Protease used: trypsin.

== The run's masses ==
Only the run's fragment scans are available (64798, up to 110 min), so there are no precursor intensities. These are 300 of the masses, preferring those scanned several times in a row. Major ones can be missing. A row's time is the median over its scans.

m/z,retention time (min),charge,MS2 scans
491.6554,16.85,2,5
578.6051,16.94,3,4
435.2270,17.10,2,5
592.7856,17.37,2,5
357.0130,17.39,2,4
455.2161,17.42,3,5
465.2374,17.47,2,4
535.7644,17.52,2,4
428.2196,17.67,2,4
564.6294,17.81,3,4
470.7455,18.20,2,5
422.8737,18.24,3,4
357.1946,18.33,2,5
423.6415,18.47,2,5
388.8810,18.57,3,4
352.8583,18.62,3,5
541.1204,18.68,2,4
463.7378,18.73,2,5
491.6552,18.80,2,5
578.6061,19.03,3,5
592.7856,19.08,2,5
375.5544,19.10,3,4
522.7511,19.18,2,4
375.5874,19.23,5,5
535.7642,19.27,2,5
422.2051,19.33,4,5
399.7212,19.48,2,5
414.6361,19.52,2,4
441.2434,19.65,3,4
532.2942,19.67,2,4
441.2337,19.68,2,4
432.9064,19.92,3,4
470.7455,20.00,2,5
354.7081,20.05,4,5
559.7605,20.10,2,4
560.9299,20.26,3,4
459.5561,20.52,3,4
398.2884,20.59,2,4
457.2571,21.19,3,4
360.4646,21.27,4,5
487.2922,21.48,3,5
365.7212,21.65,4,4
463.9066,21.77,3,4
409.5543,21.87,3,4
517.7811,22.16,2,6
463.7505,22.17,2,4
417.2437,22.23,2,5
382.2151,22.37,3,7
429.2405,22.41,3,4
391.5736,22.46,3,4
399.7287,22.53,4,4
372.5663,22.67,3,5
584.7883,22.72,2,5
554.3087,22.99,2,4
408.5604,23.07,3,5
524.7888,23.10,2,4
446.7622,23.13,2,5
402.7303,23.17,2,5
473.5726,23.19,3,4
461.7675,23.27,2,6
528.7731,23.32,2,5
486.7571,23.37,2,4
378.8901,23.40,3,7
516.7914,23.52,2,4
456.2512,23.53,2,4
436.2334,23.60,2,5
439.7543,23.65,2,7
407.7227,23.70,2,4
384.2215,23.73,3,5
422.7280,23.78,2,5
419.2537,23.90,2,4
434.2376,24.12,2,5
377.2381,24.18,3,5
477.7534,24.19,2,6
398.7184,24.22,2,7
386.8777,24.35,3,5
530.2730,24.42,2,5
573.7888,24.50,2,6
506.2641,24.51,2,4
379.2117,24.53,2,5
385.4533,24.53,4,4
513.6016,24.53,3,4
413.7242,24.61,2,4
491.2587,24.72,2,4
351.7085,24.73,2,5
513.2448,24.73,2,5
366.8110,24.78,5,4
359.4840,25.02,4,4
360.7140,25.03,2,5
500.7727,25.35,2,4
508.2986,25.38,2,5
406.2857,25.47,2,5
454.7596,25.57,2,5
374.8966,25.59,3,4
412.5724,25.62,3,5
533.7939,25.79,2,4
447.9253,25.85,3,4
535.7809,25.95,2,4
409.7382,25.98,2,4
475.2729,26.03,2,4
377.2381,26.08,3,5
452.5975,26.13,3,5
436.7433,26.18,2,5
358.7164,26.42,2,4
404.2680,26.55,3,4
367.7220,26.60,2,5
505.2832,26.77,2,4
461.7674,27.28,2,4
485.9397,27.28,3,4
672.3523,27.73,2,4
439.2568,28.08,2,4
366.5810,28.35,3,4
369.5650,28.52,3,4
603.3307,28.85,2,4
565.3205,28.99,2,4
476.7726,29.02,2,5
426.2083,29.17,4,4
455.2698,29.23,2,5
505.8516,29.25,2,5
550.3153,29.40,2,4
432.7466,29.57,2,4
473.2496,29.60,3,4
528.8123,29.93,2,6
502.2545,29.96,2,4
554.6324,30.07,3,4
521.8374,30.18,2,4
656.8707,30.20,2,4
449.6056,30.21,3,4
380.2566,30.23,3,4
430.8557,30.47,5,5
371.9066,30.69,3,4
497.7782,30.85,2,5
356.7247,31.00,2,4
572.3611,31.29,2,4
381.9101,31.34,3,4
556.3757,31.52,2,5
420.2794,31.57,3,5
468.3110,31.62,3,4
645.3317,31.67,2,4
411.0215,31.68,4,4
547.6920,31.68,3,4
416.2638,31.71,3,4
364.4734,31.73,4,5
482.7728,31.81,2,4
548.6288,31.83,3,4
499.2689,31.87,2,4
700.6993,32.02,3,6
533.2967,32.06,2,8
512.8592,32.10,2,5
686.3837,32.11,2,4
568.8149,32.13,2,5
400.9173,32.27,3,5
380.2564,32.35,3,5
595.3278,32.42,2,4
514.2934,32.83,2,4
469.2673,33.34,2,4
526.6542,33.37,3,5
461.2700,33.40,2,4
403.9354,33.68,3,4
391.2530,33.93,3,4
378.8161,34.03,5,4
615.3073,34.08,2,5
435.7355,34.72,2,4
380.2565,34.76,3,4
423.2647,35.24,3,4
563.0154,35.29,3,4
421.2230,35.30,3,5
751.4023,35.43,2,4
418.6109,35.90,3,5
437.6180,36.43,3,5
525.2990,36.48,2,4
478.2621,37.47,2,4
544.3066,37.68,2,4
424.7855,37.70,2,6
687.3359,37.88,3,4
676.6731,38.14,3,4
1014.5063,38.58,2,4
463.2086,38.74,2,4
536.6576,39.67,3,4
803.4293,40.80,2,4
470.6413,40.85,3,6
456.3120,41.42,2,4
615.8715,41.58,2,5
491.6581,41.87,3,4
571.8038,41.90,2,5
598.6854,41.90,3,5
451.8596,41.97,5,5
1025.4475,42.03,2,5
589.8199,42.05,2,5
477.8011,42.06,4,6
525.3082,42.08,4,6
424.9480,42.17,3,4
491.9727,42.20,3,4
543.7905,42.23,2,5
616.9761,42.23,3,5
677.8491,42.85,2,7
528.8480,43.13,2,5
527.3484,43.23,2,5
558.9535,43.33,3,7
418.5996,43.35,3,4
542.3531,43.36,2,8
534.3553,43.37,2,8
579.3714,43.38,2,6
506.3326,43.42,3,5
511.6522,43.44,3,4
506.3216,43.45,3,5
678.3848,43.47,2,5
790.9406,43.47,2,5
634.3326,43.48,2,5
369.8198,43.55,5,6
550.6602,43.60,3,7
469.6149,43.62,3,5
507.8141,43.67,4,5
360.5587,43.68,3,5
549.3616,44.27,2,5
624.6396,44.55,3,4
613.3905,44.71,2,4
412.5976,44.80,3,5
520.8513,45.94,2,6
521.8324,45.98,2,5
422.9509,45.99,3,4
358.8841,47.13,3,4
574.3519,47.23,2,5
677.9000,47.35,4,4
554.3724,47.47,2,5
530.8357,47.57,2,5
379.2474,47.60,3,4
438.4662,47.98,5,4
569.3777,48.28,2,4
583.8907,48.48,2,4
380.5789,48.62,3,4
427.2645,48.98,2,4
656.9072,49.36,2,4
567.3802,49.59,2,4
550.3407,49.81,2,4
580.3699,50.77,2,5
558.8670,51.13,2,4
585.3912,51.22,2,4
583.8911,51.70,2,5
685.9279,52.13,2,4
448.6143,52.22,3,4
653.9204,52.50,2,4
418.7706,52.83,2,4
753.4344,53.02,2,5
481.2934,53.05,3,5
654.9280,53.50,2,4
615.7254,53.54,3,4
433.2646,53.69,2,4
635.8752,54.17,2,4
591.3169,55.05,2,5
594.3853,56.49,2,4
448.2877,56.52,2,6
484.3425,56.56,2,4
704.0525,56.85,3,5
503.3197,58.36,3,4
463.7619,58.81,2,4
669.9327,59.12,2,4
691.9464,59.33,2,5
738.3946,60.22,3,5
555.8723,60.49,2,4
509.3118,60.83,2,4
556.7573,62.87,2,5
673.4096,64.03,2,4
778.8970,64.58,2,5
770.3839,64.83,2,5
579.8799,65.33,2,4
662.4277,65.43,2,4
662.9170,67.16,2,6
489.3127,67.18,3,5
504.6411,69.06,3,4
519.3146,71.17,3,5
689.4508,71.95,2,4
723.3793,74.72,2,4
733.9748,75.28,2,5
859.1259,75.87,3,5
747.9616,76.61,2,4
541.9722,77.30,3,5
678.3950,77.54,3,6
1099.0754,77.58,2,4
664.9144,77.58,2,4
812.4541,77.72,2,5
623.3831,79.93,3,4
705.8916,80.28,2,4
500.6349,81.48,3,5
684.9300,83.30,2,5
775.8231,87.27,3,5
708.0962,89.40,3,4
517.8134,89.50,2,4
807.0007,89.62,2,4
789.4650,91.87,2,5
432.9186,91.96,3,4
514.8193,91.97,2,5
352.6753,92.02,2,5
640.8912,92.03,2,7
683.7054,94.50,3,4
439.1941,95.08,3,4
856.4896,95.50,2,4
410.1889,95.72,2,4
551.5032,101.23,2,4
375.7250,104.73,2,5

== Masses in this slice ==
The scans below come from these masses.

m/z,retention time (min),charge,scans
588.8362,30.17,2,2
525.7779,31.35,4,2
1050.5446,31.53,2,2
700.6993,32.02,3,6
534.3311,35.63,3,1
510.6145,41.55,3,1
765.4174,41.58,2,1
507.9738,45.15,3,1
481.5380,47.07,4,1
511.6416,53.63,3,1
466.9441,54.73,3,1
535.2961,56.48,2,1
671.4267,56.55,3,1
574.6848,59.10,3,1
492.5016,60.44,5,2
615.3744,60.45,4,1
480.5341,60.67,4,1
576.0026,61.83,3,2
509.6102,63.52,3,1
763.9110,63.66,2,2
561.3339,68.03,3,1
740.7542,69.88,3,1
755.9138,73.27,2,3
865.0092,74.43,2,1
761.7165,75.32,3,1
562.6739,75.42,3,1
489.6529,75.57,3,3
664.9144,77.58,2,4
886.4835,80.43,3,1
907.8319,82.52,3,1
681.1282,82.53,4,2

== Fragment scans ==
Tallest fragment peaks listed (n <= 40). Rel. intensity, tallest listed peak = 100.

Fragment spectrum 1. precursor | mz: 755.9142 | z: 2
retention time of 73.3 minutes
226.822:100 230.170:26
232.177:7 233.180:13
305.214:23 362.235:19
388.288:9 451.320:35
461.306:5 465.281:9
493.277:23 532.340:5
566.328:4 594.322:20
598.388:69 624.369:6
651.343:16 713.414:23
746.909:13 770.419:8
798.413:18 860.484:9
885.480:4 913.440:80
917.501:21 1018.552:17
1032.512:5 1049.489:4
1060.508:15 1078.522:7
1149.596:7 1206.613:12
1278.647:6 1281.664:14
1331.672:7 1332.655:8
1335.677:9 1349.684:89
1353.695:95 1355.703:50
Fragment ions:
ion	m/z
y1	451.32
y2	598.39
y3	713.41
y4	860.48
y5	917.50
y6	1018.55
y7	1149.60
b1	362.24
b2	493.28
b3	594.32
b4	651.34
b5	798.41
b6	913.44
b7	1060.51
a2	465.28
a3	566.33
a5	770.42
a7	1032.51
precursor-18^2	746.91
whole tag	305.21
Assignment: [+304.2071]-GMTGFDFK[+304.2071]
Confidence: very strong

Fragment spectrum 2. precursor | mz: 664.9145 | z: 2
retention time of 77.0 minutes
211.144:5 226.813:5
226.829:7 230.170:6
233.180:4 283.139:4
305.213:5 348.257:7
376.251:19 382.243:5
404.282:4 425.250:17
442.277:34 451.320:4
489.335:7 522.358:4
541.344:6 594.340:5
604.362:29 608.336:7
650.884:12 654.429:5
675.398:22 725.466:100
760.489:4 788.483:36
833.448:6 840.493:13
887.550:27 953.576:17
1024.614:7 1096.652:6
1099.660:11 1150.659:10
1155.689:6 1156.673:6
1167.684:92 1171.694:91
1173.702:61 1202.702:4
Fragment ions:
ion	m/z
y4	442.28
y5	541.34
y6	654.43
y7	725.47
y8	840.49
y9	953.58
b1	376.25
b2	489.34
b3	604.36
b4	675.40
b5	788.48
b6	887.55
y4-17	425.25
a1	348.26
a5	760.49
PI internal	211.14
whole tag	305.21
Assignment: [+304.2071]-AIDALVPIGR
Confidence: very strong

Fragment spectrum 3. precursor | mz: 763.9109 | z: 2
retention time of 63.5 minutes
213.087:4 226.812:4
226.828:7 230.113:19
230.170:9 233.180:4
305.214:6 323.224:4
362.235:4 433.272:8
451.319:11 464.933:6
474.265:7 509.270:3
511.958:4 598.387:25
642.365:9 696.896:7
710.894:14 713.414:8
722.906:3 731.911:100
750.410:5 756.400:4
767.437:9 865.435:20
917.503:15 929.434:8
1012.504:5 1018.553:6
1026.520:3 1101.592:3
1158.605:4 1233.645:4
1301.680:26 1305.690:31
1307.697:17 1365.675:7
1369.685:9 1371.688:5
Against scan 1, the neutral mass is about 15.99 Da heavier. Recurring here: that scan's b1, y1, y2, y3, y5 and y6. Shifted by that mass: scan 1's b2 to 509.27, b6 to 929.43.
Fragment ions:
ion	m/z
y1	451.32
y2	598.39
y3	713.41
y5	917.50
y6	1018.55
b1	362.24
b2	509.27
b6	929.43
y7-64	1101.59
b5-64	750.41
b6-64	865.44
b7-64	1012.50
precursor-64^2	731.91
whole tag	305.21
Assignment: [+304.2071]-GM[+15.9949]TGFDFK[+304.2071]
Confidence: very strong

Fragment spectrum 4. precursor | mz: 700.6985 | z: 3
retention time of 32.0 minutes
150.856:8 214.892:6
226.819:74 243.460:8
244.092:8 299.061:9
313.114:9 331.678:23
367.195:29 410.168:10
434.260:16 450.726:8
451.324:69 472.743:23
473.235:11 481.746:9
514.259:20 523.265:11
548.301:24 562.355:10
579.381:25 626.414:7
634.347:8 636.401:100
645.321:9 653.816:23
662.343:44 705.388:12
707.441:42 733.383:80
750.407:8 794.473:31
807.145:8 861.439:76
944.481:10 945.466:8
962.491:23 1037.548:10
Fragment ions:
ion	m/z
y1	451.32
y2	579.38
y3	636.40
y4	707.44
y5	794.47
y7	1037.55
b1	434.26
b2	548.30
b3	662.34
b4	733.38
b5	861.44
b6	962.49
y2-17	562.36
b3-17	645.32
b6-18	944.48
b6-17	945.47
a3	634.35
a4	705.39
NE internal	244.09
Assignment: [+304.2071]-ENNAQTTNESAGQK[+304.2071]
Confidence: very strong

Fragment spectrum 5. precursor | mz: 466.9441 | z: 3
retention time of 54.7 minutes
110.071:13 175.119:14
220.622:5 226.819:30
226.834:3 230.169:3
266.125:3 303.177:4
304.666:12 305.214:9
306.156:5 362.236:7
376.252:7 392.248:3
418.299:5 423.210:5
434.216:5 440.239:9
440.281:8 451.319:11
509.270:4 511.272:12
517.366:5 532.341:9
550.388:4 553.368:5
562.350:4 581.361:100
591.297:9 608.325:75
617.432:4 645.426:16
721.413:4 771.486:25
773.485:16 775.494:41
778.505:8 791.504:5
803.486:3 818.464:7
Fragment ions:
ion	m/z
y1	175.12
y2	303.18
y3	440.24
y3^2	220.62
y4	511.27
y5	608.33
y5^2	304.67
y6	721.41
y7	818.46
b2	581.36
b4	791.50
y3-17	423.21
y5-17	591.30
b4-18	773.49
a1	440.28
a2	553.37
HQ internal	266.13
PAH internal	306.16
PAHQ internal	434.22
H immonium	110.07
whole tag	305.21
Assignment: [+304.2071]-YLPLPAHQR
Confidence: very strong

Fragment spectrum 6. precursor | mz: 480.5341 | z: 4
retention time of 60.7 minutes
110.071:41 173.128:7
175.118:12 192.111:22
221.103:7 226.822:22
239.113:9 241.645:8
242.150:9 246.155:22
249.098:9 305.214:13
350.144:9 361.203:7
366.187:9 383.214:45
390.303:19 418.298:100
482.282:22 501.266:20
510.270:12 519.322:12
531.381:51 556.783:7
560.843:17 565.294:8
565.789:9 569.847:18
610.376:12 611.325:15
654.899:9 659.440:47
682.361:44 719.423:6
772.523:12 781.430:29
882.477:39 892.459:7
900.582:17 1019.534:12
Fragment ions:
ion	m/z
y1	175.12
y2	246.16
y3	383.21
y3^2	192.11
y4	482.28
y4^2	241.65
y5	611.33
y6	682.36
y7	781.43
y8	882.48
y9	1019.53
y9^2	510.27
b1	418.30
b2	531.38
b3	659.44
b4	772.52
b5	900.58
b6^2	519.32
b7^2	569.85
b9^2	654.90
b10^2	719.42
y3-17	366.19
y9-18^2	501.27
y10-18^2	565.29
y10-17^2	565.79
b7-18^2	560.84
b8-18^2	610.38
a1	390.30
HT-18 internal	221.10
HT internal	239.11
IQ internal	242.15
H immonium	110.07
whole tag	305.21
Assignment: [+304.2071]-LIQIQHTVAEVHAR
Confidence: very strong

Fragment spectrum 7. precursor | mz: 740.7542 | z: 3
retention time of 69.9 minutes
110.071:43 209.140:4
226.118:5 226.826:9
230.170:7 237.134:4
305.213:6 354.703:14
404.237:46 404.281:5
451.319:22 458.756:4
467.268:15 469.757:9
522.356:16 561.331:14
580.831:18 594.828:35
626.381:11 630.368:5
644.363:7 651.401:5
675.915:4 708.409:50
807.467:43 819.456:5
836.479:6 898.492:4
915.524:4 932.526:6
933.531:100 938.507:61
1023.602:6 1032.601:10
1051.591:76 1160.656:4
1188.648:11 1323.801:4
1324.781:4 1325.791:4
Fragment ions:
ion	m/z
y1	451.32
y2	522.36
y3	651.40
y5	836.48
y6	933.53
y6^2	467.27
y7	1032.60
b3	561.33
b5	807.47
b6	938.51
b7	1051.59
b8	1188.65
b8^2	594.83
b9^2	644.36
y5-17	819.46
y6-18	915.52
y6-17^2	458.76
a7	1023.60
a8	1160.66
HV-28 internal	209.14
PQ internal	226.12
HV internal	237.13
H immonium	110.07
whole tag	305.21
Assignment: [+304.2071]-AGQFVMLHVPQGEAK[+304.2071]
Confidence: very strong

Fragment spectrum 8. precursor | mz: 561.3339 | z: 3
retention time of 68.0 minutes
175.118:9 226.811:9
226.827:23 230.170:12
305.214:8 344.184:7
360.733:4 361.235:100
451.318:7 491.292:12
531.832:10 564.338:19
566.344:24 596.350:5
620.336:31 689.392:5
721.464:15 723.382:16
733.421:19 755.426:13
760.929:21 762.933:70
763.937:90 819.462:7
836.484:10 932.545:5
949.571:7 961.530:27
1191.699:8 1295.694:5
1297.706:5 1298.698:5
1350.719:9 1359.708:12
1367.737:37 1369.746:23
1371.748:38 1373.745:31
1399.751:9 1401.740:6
Fragment ions:
ion	m/z
y1	175.12
y4	721.46
y4^2	361.24
y5	836.48
y6	949.57
y7^2	531.83
y8	1191.70
y8^2	596.35
b1	491.29
b2	620.34
b3	733.42
b5	961.53
y5-17	819.46
y6-17	932.55
whole tag	305.21
Assignment: [+304.2071]-WEILDGGK[+304.2071]R
Confidence: very strong

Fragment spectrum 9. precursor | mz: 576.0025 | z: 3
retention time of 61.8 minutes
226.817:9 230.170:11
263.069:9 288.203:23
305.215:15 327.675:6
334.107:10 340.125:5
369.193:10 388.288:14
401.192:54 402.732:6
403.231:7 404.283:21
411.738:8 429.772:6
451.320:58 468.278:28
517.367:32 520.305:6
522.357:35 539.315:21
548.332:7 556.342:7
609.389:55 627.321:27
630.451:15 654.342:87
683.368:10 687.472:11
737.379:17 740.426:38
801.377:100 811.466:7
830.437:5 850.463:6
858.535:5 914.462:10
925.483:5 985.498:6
Fragment ions:
ion	m/z
y2	288.20
y3	403.23
y5	627.32
y8	925.48
b1	404.28
b2	517.37
b3	630.45
b4	687.47
b6	858.54
whole tag	305.22
Assignment: [+304.2071]-VLLGNGQISHDLR
Confidence: very strong
Further peaks fit a co-eluting peptide: [+304.2071]-YADM[+15.9949]LAMSAK[+304.2071], 3+, precursor 575.64. Ions: y1 451.32, y2 522.36, b2 539.32, y3 609.39, b3 654.34, y4 740.43, b4 801.38, y5 811.47, b5 914.46, b6 985.50

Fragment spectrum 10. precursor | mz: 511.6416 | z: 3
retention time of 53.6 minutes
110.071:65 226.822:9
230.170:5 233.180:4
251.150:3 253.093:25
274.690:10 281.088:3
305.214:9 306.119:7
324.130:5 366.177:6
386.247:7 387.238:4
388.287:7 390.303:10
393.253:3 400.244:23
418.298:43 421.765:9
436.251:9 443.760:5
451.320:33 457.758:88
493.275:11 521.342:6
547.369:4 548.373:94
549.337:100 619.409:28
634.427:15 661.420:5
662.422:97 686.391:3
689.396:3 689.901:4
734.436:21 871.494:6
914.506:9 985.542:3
Fragment ions:
ion	m/z
y1	451.32
y2	548.37
y2^2	274.69
y3	619.41
y4	734.44
y5	871.49
y5^2	436.25
b1	418.30
b2	549.34
b3	662.42
b4^2	400.24
b5	914.51
b5^2	457.76
b6	985.54
b6^2	493.28
a1	390.30
a2	521.34
a3	634.43
IH internal	251.15
HD internal	253.09
HDA internal	324.13
IHD internal	366.18
H immonium	110.07
whole tag	305.21
Assignment: [+304.2071]-IMIHDAPK[+304.2071]
Confidence: very strong

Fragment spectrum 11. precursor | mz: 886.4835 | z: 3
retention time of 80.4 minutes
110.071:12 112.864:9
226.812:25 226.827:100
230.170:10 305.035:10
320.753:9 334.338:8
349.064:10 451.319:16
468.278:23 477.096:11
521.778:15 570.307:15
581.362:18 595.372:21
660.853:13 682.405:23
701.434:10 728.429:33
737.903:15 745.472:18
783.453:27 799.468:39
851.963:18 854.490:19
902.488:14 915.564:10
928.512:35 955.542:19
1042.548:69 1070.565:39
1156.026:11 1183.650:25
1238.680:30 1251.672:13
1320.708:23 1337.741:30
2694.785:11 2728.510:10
Fragment ions:
ion	m/z
y1	451.32
y3	595.37
y4	682.41
y5	783.45
y6	854.49
y7	955.54
y8	1070.57
y9	1183.65
y10	1320.71
y10^2	660.85
b1	468.28
b2	581.36
b3	728.43
b4	799.47
b5	928.51
b6	1042.55
b8	1238.68
b9	1337.74
b10^2	737.90
b12^2	851.96
b13^2	902.49
H immonium	110.07
Assignment: [+304.2071]-YLFAENPVVHLDTATSGSK[+304.2071]
Confidence: very strong

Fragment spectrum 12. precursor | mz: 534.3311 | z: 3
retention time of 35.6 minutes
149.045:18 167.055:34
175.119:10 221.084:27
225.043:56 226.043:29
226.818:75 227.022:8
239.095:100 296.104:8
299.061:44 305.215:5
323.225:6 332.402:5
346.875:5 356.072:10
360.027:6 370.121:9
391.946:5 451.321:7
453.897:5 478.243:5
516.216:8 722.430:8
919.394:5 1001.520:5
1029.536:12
Fragment ions: none
Assignment: no peptide assigned

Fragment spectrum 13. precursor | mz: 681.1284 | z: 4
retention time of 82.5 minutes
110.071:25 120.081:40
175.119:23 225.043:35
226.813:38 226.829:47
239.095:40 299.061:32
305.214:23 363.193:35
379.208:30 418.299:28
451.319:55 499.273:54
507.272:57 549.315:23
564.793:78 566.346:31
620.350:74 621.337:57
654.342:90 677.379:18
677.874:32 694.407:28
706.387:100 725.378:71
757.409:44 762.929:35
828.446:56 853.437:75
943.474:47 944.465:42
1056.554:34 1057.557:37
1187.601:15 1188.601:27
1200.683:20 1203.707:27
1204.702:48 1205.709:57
Fragment ions:
ion	m/z
y1	451.32
y2	566.35
y3	694.41
b6^2	499.27
b7^2	564.79
b8^2	621.34
b9^2	677.87
b10^2	706.39
b11^2	762.93
y2-17	549.32
y3-17	677.38
H immonium	110.07
F immonium	120.08
whole tag	305.21
Assignment: [+304.2071]-QAEQVHMLLGLPTASFQDK[+304.2071]
Confidence: very strong
Further peaks fit a co-eluting peptide: [+304.2071]-SDFAQMLDAHANFLR, 3+, precursor 680.68. Ions: y1 175.12, b2 507.27, y5 620.35, b3 654.34, b4 725.38, y6 757.41, y7 828.45, b5 853.44, y8 943.47, y9 1056.55, y10 1187.60

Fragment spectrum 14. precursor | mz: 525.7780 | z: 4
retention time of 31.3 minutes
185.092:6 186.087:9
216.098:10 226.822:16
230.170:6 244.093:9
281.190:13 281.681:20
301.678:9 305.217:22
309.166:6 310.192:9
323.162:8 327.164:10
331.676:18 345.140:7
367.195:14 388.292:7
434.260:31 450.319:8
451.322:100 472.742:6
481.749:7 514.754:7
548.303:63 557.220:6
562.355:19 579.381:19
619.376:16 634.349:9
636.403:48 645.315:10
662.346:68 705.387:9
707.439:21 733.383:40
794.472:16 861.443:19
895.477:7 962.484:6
The same neutral mass as scan 4, at another charge. Shared peaks include that scan's b4, b5, b6, y1, y2, y3, y4 and y5.
Fragment ions:
ion	m/z
y1	451.32
y2	579.38
y3	636.40
y4	707.44
y5	794.47
b1	434.26
b2	548.30
b3	662.35
b4	733.38
b5	861.44
b6	962.48
y2-17	562.36
y2-17^2	281.68
y3-17	619.38
y3-17^2	310.19
b3-17	645.32
a3	634.35
a4	705.39
NA internal	186.09
TN internal	216.10
NE internal	244.09
TNE internal	345.14
whole tag	305.22
Assignment: [+304.2071]-ENNAQTTNESAGQK[+304.2071]
Confidence: very strong

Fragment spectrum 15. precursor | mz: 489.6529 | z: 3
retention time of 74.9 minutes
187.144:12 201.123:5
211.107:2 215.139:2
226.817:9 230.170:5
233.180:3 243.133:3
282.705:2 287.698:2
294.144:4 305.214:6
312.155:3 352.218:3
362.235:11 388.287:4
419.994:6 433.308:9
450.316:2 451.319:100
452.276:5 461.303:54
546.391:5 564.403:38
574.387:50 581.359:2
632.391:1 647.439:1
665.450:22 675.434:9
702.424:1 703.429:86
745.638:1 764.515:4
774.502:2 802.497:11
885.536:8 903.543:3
Fragment ions:
ion	m/z
y1	451.32
y2	564.40
y2^2	282.71
y3	665.45
y4	764.52
b1	362.24
b2	461.30
b3	574.39
b4	703.43
b5	802.50
b6	903.54
y3-18	647.44
b6-18	885.54
a2	433.31
a3	546.39
a4	675.43
a5	774.50
TL-28 internal	187.14
VT internal	201.12
TL internal	215.14
LE internal	243.13
whole tag	305.21
Assignment: [+304.2071]-GVLEVTLK[+304.2071]
Confidence: very strong

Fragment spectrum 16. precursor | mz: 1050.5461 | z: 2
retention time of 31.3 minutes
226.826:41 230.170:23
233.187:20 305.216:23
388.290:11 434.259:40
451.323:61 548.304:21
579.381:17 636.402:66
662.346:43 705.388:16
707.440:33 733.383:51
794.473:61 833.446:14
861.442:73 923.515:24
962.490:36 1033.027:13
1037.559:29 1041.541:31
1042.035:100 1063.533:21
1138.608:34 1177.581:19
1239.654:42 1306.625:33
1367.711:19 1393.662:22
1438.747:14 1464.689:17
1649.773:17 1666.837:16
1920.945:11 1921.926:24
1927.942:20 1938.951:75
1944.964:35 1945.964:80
Same neutral mass as scan 4, at another charge. Shared peaks include scan 4's b5, b6, y1, y2, y3, y4, y5 and y7.
Fragment ions:
ion	m/z
y1	451.32
y2	579.38
y3	636.40
y4	707.44
y5	794.47
y6	923.52
y7	1037.56
y8	1138.61
y9	1239.65
y10	1367.71
y11	1438.75
y13	1666.84
b1	434.26
b2	548.30
b3	662.35
b4	733.38
b5	861.44
b6	962.49
b7	1063.53
b8	1177.58
b9	1306.63
b10	1393.66
b11	1464.69
b13	1649.77
a4	705.39
a5	833.45
precursor-18^2	1041.54
precursor-17^2	1042.04
whole tag	305.22
Assignment: [+304.2071]-ENNAQTTNESAGQK[+304.2071]
Confidence: very strong

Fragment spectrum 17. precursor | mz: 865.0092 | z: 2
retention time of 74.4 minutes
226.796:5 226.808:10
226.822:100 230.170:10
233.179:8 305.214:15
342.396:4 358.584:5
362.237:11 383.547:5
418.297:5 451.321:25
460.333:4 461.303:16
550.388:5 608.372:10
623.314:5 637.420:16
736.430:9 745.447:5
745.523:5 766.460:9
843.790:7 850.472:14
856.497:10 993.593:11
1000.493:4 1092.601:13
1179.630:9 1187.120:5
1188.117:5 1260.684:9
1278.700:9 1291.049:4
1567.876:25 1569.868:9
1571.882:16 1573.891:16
Fragment ions:
ion	m/z
y1	451.32
y2	550.39
y3	637.42
y4	766.46
y6	993.59
b1	362.24
b2	461.30
b3	608.37
b4	736.43
b5	850.47
b7	1092.60
b8	1179.63
b9	1278.70
b9-18	1260.68
precursor-17^2	856.50
whole tag	305.21
Assignment: [+304.2071]-GVFQNLESVK[+304.2071]
Confidence: very strong

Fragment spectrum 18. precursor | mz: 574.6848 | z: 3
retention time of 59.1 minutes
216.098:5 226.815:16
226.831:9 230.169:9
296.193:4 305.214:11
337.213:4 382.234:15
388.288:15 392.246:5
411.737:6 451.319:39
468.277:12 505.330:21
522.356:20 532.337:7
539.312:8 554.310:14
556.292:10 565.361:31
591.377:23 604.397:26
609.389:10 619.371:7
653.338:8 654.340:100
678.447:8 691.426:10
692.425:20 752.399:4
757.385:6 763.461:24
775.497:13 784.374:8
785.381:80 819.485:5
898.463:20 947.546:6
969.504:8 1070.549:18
Fragment ions:
ion	m/z
y1	451.32
y3	565.36
y4	678.45
y5	775.50
b1	392.25
b2	505.33
b3	604.40
b4	691.43
b5	819.49
b6	947.55
whole tag	305.21
Assignment: [+304.2071]-SLVSQQPLGGK[+304.2071]
Confidence: very strong

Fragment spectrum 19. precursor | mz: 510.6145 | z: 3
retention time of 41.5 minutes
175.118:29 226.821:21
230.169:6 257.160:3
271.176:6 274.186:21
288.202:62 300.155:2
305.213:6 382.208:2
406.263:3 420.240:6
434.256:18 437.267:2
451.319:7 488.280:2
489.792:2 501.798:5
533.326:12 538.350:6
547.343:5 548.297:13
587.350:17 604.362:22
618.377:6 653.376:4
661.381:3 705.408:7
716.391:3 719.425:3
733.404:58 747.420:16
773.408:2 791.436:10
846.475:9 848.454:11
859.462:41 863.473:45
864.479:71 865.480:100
Fragment ions:
ion	m/z
y1	451.32
y2	538.35
y3	653.38
b1	420.24
b2	548.30
b3	661.38
whole tag	305.21
Assignment: [+304.2071]-DQLSEDSK[+304.2071]
Confidence: strong

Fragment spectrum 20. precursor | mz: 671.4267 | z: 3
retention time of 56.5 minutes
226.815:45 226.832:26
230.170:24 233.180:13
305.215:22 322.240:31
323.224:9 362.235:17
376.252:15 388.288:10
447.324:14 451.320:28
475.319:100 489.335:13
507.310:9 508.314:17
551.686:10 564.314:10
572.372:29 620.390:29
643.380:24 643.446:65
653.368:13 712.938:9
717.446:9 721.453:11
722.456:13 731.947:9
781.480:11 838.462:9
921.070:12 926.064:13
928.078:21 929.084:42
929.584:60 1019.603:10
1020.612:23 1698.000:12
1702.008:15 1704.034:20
Fragment ions:
ion	m/z
y1	451.32
y8^2	712.94
b1	376.25
b2	489.34
b4	717.45
b9^2	731.95
b10^2	781.48
whole tag	305.22
Assignment: [+304.2071]-ALVEAGNK[+304.2071]AVK[+304.2071]
Confidence: strong

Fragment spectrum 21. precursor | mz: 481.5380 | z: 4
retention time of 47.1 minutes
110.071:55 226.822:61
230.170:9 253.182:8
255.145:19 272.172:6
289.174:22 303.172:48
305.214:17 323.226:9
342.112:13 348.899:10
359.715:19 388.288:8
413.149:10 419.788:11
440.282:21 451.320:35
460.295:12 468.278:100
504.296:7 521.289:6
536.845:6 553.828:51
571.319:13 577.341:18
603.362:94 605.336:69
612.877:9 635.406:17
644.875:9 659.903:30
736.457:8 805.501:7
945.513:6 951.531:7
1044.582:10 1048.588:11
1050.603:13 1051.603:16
Fragment ions:
ion	m/z
y1	451.32
y3	635.41
y6^2	504.30
y7^2	553.83
y8^2	603.36
y9^2	659.90
b1	468.28
b2	605.34
b2^2	303.17
b3^2	359.72
b8^2	644.88
a1	440.28
a2	577.34
H immonium	110.07
whole tag	305.21
Assignment: [+304.2071]-YHIVVTRDPSK[+304.2071]
Confidence: very strong

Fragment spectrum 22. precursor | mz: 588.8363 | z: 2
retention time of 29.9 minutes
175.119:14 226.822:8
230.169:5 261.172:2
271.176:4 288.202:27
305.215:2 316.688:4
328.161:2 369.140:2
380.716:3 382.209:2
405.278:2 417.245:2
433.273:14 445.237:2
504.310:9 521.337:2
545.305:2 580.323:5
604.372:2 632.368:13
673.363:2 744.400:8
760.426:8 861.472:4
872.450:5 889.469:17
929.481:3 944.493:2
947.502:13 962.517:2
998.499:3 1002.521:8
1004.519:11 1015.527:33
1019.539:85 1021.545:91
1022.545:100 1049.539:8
Fragment ions:
ion	m/z
y1	175.12
y2	288.20
y3	417.25
y4	545.31
y5	673.36
y6	744.40
b1	433.27
b2	504.31
b3	632.37
b4	760.43
b5	889.47
y2-17	271.18
b5-17	872.45
a1	405.28
a3	604.37
a5	861.47
precursor-17^2	580.32
AQQ internal	328.16
whole tag	305.22
Assignment: [+304.2071]-QAQQELR
Confidence: very strong

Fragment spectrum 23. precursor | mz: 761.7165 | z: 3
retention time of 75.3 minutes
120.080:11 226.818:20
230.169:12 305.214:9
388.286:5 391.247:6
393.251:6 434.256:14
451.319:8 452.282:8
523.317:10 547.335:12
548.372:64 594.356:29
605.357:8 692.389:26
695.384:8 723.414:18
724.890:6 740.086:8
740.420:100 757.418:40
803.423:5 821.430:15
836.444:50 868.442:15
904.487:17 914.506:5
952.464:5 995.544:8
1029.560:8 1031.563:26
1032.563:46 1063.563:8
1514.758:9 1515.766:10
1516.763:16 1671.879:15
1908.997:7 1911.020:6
Fragment ions:
ion	m/z
y1	451.32
y3	605.36
y4	692.39
y5	821.43
y6	952.46
b1	452.28
b2	523.32
b3	594.36
b4	757.42
b5	904.49
y5-18	803.42
F immonium	120.08
whole tag	305.21
Assignment: [+304.2071]-FAAYFQQGNMESN[-17.0265]GK[+304.2071]
Confidence: moderate

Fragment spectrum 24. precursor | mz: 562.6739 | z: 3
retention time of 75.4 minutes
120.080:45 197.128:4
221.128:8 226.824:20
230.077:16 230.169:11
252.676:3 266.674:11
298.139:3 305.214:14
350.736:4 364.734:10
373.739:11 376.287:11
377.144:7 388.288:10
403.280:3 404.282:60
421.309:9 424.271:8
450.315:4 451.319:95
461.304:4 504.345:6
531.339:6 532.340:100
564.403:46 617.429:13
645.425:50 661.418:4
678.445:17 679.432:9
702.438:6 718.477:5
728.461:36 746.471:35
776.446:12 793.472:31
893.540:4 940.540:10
Fragment ions:
ion	m/z
y1	451.32
y2	564.40
y3	678.45
y4	793.47
y5	940.54
b1	404.28
b2	532.34
b3	645.43
b4	746.47
b5	893.54
y3-17	661.42
y4-17	776.45
b4-18	728.46
a1	376.29
a2	504.35
a3	617.43
a4	718.48
N[+0.9840]N internal	230.08
FN[+0.9840]N internal	377.14
F immonium	120.08
whole tag	305.21
Assignment: [+304.2071]-VQLTFN[+0.9840]NLK[+304.2071]
Confidence: moderate
Close rivals: [+304.2071]-VQLTFNN[+0.9840]LK[+304.2071] [very weak]; [+304.2071]-VQITFN[+0.9840]NLK[+304.2071] [very weak]

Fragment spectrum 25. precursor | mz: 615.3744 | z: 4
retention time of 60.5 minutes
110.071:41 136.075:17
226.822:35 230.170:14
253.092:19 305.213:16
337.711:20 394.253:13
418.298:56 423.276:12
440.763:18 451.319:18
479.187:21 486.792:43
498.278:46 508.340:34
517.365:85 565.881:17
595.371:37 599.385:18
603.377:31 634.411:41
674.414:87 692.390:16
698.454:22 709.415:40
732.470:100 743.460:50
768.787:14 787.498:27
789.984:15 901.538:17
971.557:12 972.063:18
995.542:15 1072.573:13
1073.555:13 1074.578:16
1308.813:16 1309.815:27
Fragment ions:
ion	m/z
y5	599.39
y6	698.45
y7^2	565.88
y8^2	634.41
y8^3	423.28
y10^2	732.47
y11^2	789.98
y14^2	971.56
b1	418.30
b2	517.37
b4	743.46
b5^2	440.76
b6	995.54
b6^2	498.28
b7-18	1074.58
b12-18^2	972.06
HD internal	253.09
PEHD internal	479.19
H immonium	110.07
whole tag	305.21
Assignment: [+304.2071]-LVPEHDPVHK[+304.2071]VTIIPR
Confidence: very strong
Further peaks fit a co-eluting peptide: [+304.2071]-IQGAINAYNSGK[+304.2071], 3+, precursor 615.36. Ions: y1 451.32, y2 508.34, y3 595.37, b3 603.38, b4 674.41, y4 709.42, b5 787.50, b6 901.54

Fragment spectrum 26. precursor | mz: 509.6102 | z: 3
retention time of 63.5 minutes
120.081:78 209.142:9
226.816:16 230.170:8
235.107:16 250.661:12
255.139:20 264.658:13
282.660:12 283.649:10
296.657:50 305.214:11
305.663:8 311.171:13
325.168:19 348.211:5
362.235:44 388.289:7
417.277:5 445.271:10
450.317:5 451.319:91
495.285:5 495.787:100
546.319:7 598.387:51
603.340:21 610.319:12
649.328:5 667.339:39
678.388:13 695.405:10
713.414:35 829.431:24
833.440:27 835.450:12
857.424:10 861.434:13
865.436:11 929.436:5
The same neutral mass as scan 3, at another charge and at about the same time. Recurring here: scan 3's b1, b6, y1, y2 and y3.
Fragment ions:
ion	m/z
y1	451.32
y2	598.39
y3	713.41
b1	362.24
b3	610.32
b4	667.34
b6	929.44
y3-18	695.41
b2-64	445.27
b3-64	546.32
b4-64	603.34
b4-18	649.33
b6-64	865.44
F immonium	120.08
whole tag	305.21
Assignment: [+304.2071]-GM[+15.9949]TGFDFK[+304.2071]
Confidence: very strong

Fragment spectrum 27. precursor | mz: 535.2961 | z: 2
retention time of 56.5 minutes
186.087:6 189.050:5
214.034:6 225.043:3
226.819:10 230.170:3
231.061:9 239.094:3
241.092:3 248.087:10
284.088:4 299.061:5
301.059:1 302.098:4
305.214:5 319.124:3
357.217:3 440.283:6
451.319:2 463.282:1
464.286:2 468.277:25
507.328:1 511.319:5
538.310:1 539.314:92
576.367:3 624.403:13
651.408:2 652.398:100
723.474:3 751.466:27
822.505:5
Fragment ions:
ion	m/z
y2	248.09
y3	319.12
b1	468.28
b2	539.31
b3	652.40
b4	751.47
b5	822.51
y2-17	231.06
y3-17	302.10
a1	440.28
a2	511.32
a3	624.40
a4	723.47
AN internal	186.09
whole tag	305.21
Assignment: [+304.2071]-YAIVAND
Confidence: strong

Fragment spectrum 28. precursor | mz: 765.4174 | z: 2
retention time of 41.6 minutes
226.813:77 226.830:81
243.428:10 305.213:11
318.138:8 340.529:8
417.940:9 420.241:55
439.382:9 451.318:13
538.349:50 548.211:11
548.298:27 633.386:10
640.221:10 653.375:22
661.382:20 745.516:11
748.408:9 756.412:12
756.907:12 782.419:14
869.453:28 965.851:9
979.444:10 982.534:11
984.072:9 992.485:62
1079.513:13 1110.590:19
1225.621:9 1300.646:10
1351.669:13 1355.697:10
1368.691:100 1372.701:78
Same neutral mass as scan 19, at another charge and at about the same time. Recurring here: scan 19's b1, b2, b3, y1, y2 and y3.
Fragment ions:
ion	m/z
y1	451.32
y2	538.35
y3	653.38
y4	782.42
y5	869.45
y6	982.53
y7	1110.59
b1	420.24
b2	548.30
b3	661.38
b4	748.41
b6	992.49
b7	1079.51
a3	633.39
precursor-18^2	756.41
precursor-17^2	756.91
whole tag	305.21
Assignment: [+304.2071]-DQLSEDSK[+304.2071]
Confidence: very strong

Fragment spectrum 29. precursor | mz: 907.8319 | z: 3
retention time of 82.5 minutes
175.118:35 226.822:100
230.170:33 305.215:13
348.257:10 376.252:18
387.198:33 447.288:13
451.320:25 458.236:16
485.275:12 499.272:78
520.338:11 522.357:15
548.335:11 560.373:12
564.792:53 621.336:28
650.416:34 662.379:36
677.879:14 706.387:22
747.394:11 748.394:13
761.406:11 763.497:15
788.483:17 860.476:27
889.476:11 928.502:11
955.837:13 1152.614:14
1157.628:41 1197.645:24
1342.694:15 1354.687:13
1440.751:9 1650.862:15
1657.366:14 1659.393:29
Same neutral mass as scan 13, at another charge and at about the same time. Recurring here: that scan's b6^2, b7^2, b8^2, b9^2, b10^2 and y1.
Fragment ions:
ion	m/z
y1	451.32
y5	928.50
y8	1197.65
b4	761.41
b5	860.48
b6^2	499.27
b7^2	564.79
b8^2	621.34
b9^2	677.88
b10^2	706.39
y2-18	548.34
whole tag	305.22
Assignment: [+304.2071]-QAEQVHMLLGLPTASFQDK[+304.2071]
Confidence: very strong

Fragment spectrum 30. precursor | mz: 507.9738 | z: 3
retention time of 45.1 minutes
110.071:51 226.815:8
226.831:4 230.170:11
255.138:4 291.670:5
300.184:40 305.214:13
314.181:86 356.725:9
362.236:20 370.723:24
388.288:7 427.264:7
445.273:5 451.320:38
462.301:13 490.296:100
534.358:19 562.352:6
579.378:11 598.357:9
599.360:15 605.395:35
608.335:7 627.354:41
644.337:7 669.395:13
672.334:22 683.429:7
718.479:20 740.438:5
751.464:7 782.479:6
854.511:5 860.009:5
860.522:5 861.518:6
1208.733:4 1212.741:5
Fragment ions:
ion	m/z
y1	451.32
y2	598.36
y3	669.40
y4	782.48
b1	362.24
b2	490.30
b3	627.35
b3^2	314.18
b4	740.44
b4^2	370.72
b5^2	427.26
y2-64	534.36
y3-64	605.40
y4-64	718.48
a2	462.30
a3	599.36
H immonium	110.07
whole tag	305.21
Assignment: [+304.2071]-GQHLLAM[+15.9949]K[+304.2071]
Confidence: very strong

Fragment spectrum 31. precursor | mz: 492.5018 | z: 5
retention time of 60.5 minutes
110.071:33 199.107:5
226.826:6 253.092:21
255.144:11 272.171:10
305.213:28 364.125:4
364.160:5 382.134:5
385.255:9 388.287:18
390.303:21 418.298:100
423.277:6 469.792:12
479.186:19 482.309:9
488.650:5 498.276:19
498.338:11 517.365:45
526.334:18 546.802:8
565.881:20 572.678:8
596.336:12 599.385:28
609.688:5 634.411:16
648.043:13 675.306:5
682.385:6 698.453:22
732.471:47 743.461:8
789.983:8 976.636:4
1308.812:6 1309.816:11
Same neutral mass as scan 25, at another charge and at about the same time. Shared peaks include that scan's b6^2, y5, y6, y7^2, y8^2, y8^3, y10^2 and y11^2.
Fragment ions:
ion	m/z
y2	272.17
y3	385.26
y4	498.34
y5	599.39
y6	698.45
y7^2	565.88
y8^2	634.41
y8^3	423.28
y10^2	732.47
y10^3	488.65
y11^2	789.98
y12^3	572.68
y14^3	648.04
b1	418.30
b2	517.37
b4	743.46
b6^2	498.28
b7^2	546.80
b8^2	596.34
y2-17	255.14
a1	390.30
HD internal	253.09
EHD-18 internal	364.13
PEH internal	364.16
EHD internal	382.13
PEHD internal	479.19
PEHDPV internal	675.31
H immonium	110.07
whole tag	305.21
Assignment: [+304.2071]-LVPEHDPVHK[+304.2071]VTIIPR
Confidence: very strong

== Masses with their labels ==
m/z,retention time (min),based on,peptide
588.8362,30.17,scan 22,[+304.2071]-QAQQELR
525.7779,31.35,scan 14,[+304.2071]-ENNAQTTNESAGQK[+304.2071]
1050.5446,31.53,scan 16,[+304.2071]-ENNAQTTNESAGQK[+304.2071]
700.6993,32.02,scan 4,[+304.2071]-ENNAQTTNESAGQK[+304.2071]
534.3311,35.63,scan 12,unassigned
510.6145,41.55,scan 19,[+304.2071]-DQLSEDSK[+304.2071]
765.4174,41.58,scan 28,[+304.2071]-DQLSEDSK[+304.2071]
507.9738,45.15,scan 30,[+304.2071]-GQHLLAM[+15.9949]K[+304.2071]
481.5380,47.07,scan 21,[+304.2071]-YHIVVTRDPSK[+304.2071]
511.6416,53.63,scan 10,[+304.2071]-IMIHDAPK[+304.2071]
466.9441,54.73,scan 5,[+304.2071]-YLPLPAHQR
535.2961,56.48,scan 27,[+304.2071]-YAIVAND
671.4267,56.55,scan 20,[+304.2071]-ALVEAGNK[+304.2071]AVK[+304.2071]
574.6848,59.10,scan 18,[+304.2071]-SLVSQQPLGGK[+304.2071]
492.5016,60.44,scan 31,[+304.2071]-LVPEHDPVHK[+304.2071]VTIIPR
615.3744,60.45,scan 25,[+304.2071]-LVPEHDPVHK[+304.2071]VTIIPR
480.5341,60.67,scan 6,[+304.2071]-LIQIQHTVAEVHAR
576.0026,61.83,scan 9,[+304.2071]-VLLGNGQISHDLR
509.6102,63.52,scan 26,[+304.2071]-GM[+15.9949]TGFDFK[+304.2071]
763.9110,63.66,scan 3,[+304.2071]-GM[+15.9949]TGFDFK[+304.2071]
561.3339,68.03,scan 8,[+304.2071]-WEILDGGK[+304.2071]R
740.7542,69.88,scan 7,[+304.2071]-AGQFVMLHVPQGEAK[+304.2071]
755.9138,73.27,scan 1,[+304.2071]-GMTGFDFK[+304.2071]
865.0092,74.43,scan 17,[+304.2071]-GVFQNLESVK[+304.2071]
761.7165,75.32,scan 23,[+304.2071]-FAAYFQQGNMESN[-17.0265]GK[+304.2071] (uncertain)
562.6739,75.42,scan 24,[+304.2071]-VQLTFN[+0.9840]NLK[+304.2071] (site uncertain)
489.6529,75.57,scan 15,[+304.2071]-GVLEVTLK[+304.2071]
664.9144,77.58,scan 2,[+304.2071]-AIDALVPIGR
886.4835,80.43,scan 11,[+304.2071]-YLFAENPVVHLDTATSGSK[+304.2071]
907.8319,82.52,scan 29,[+304.2071]-QAEQVHMLLGLPTASFQDK[+304.2071]
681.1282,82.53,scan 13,[+304.2071]-QAEQVHMLLGLPTASFQDK[+304.2071]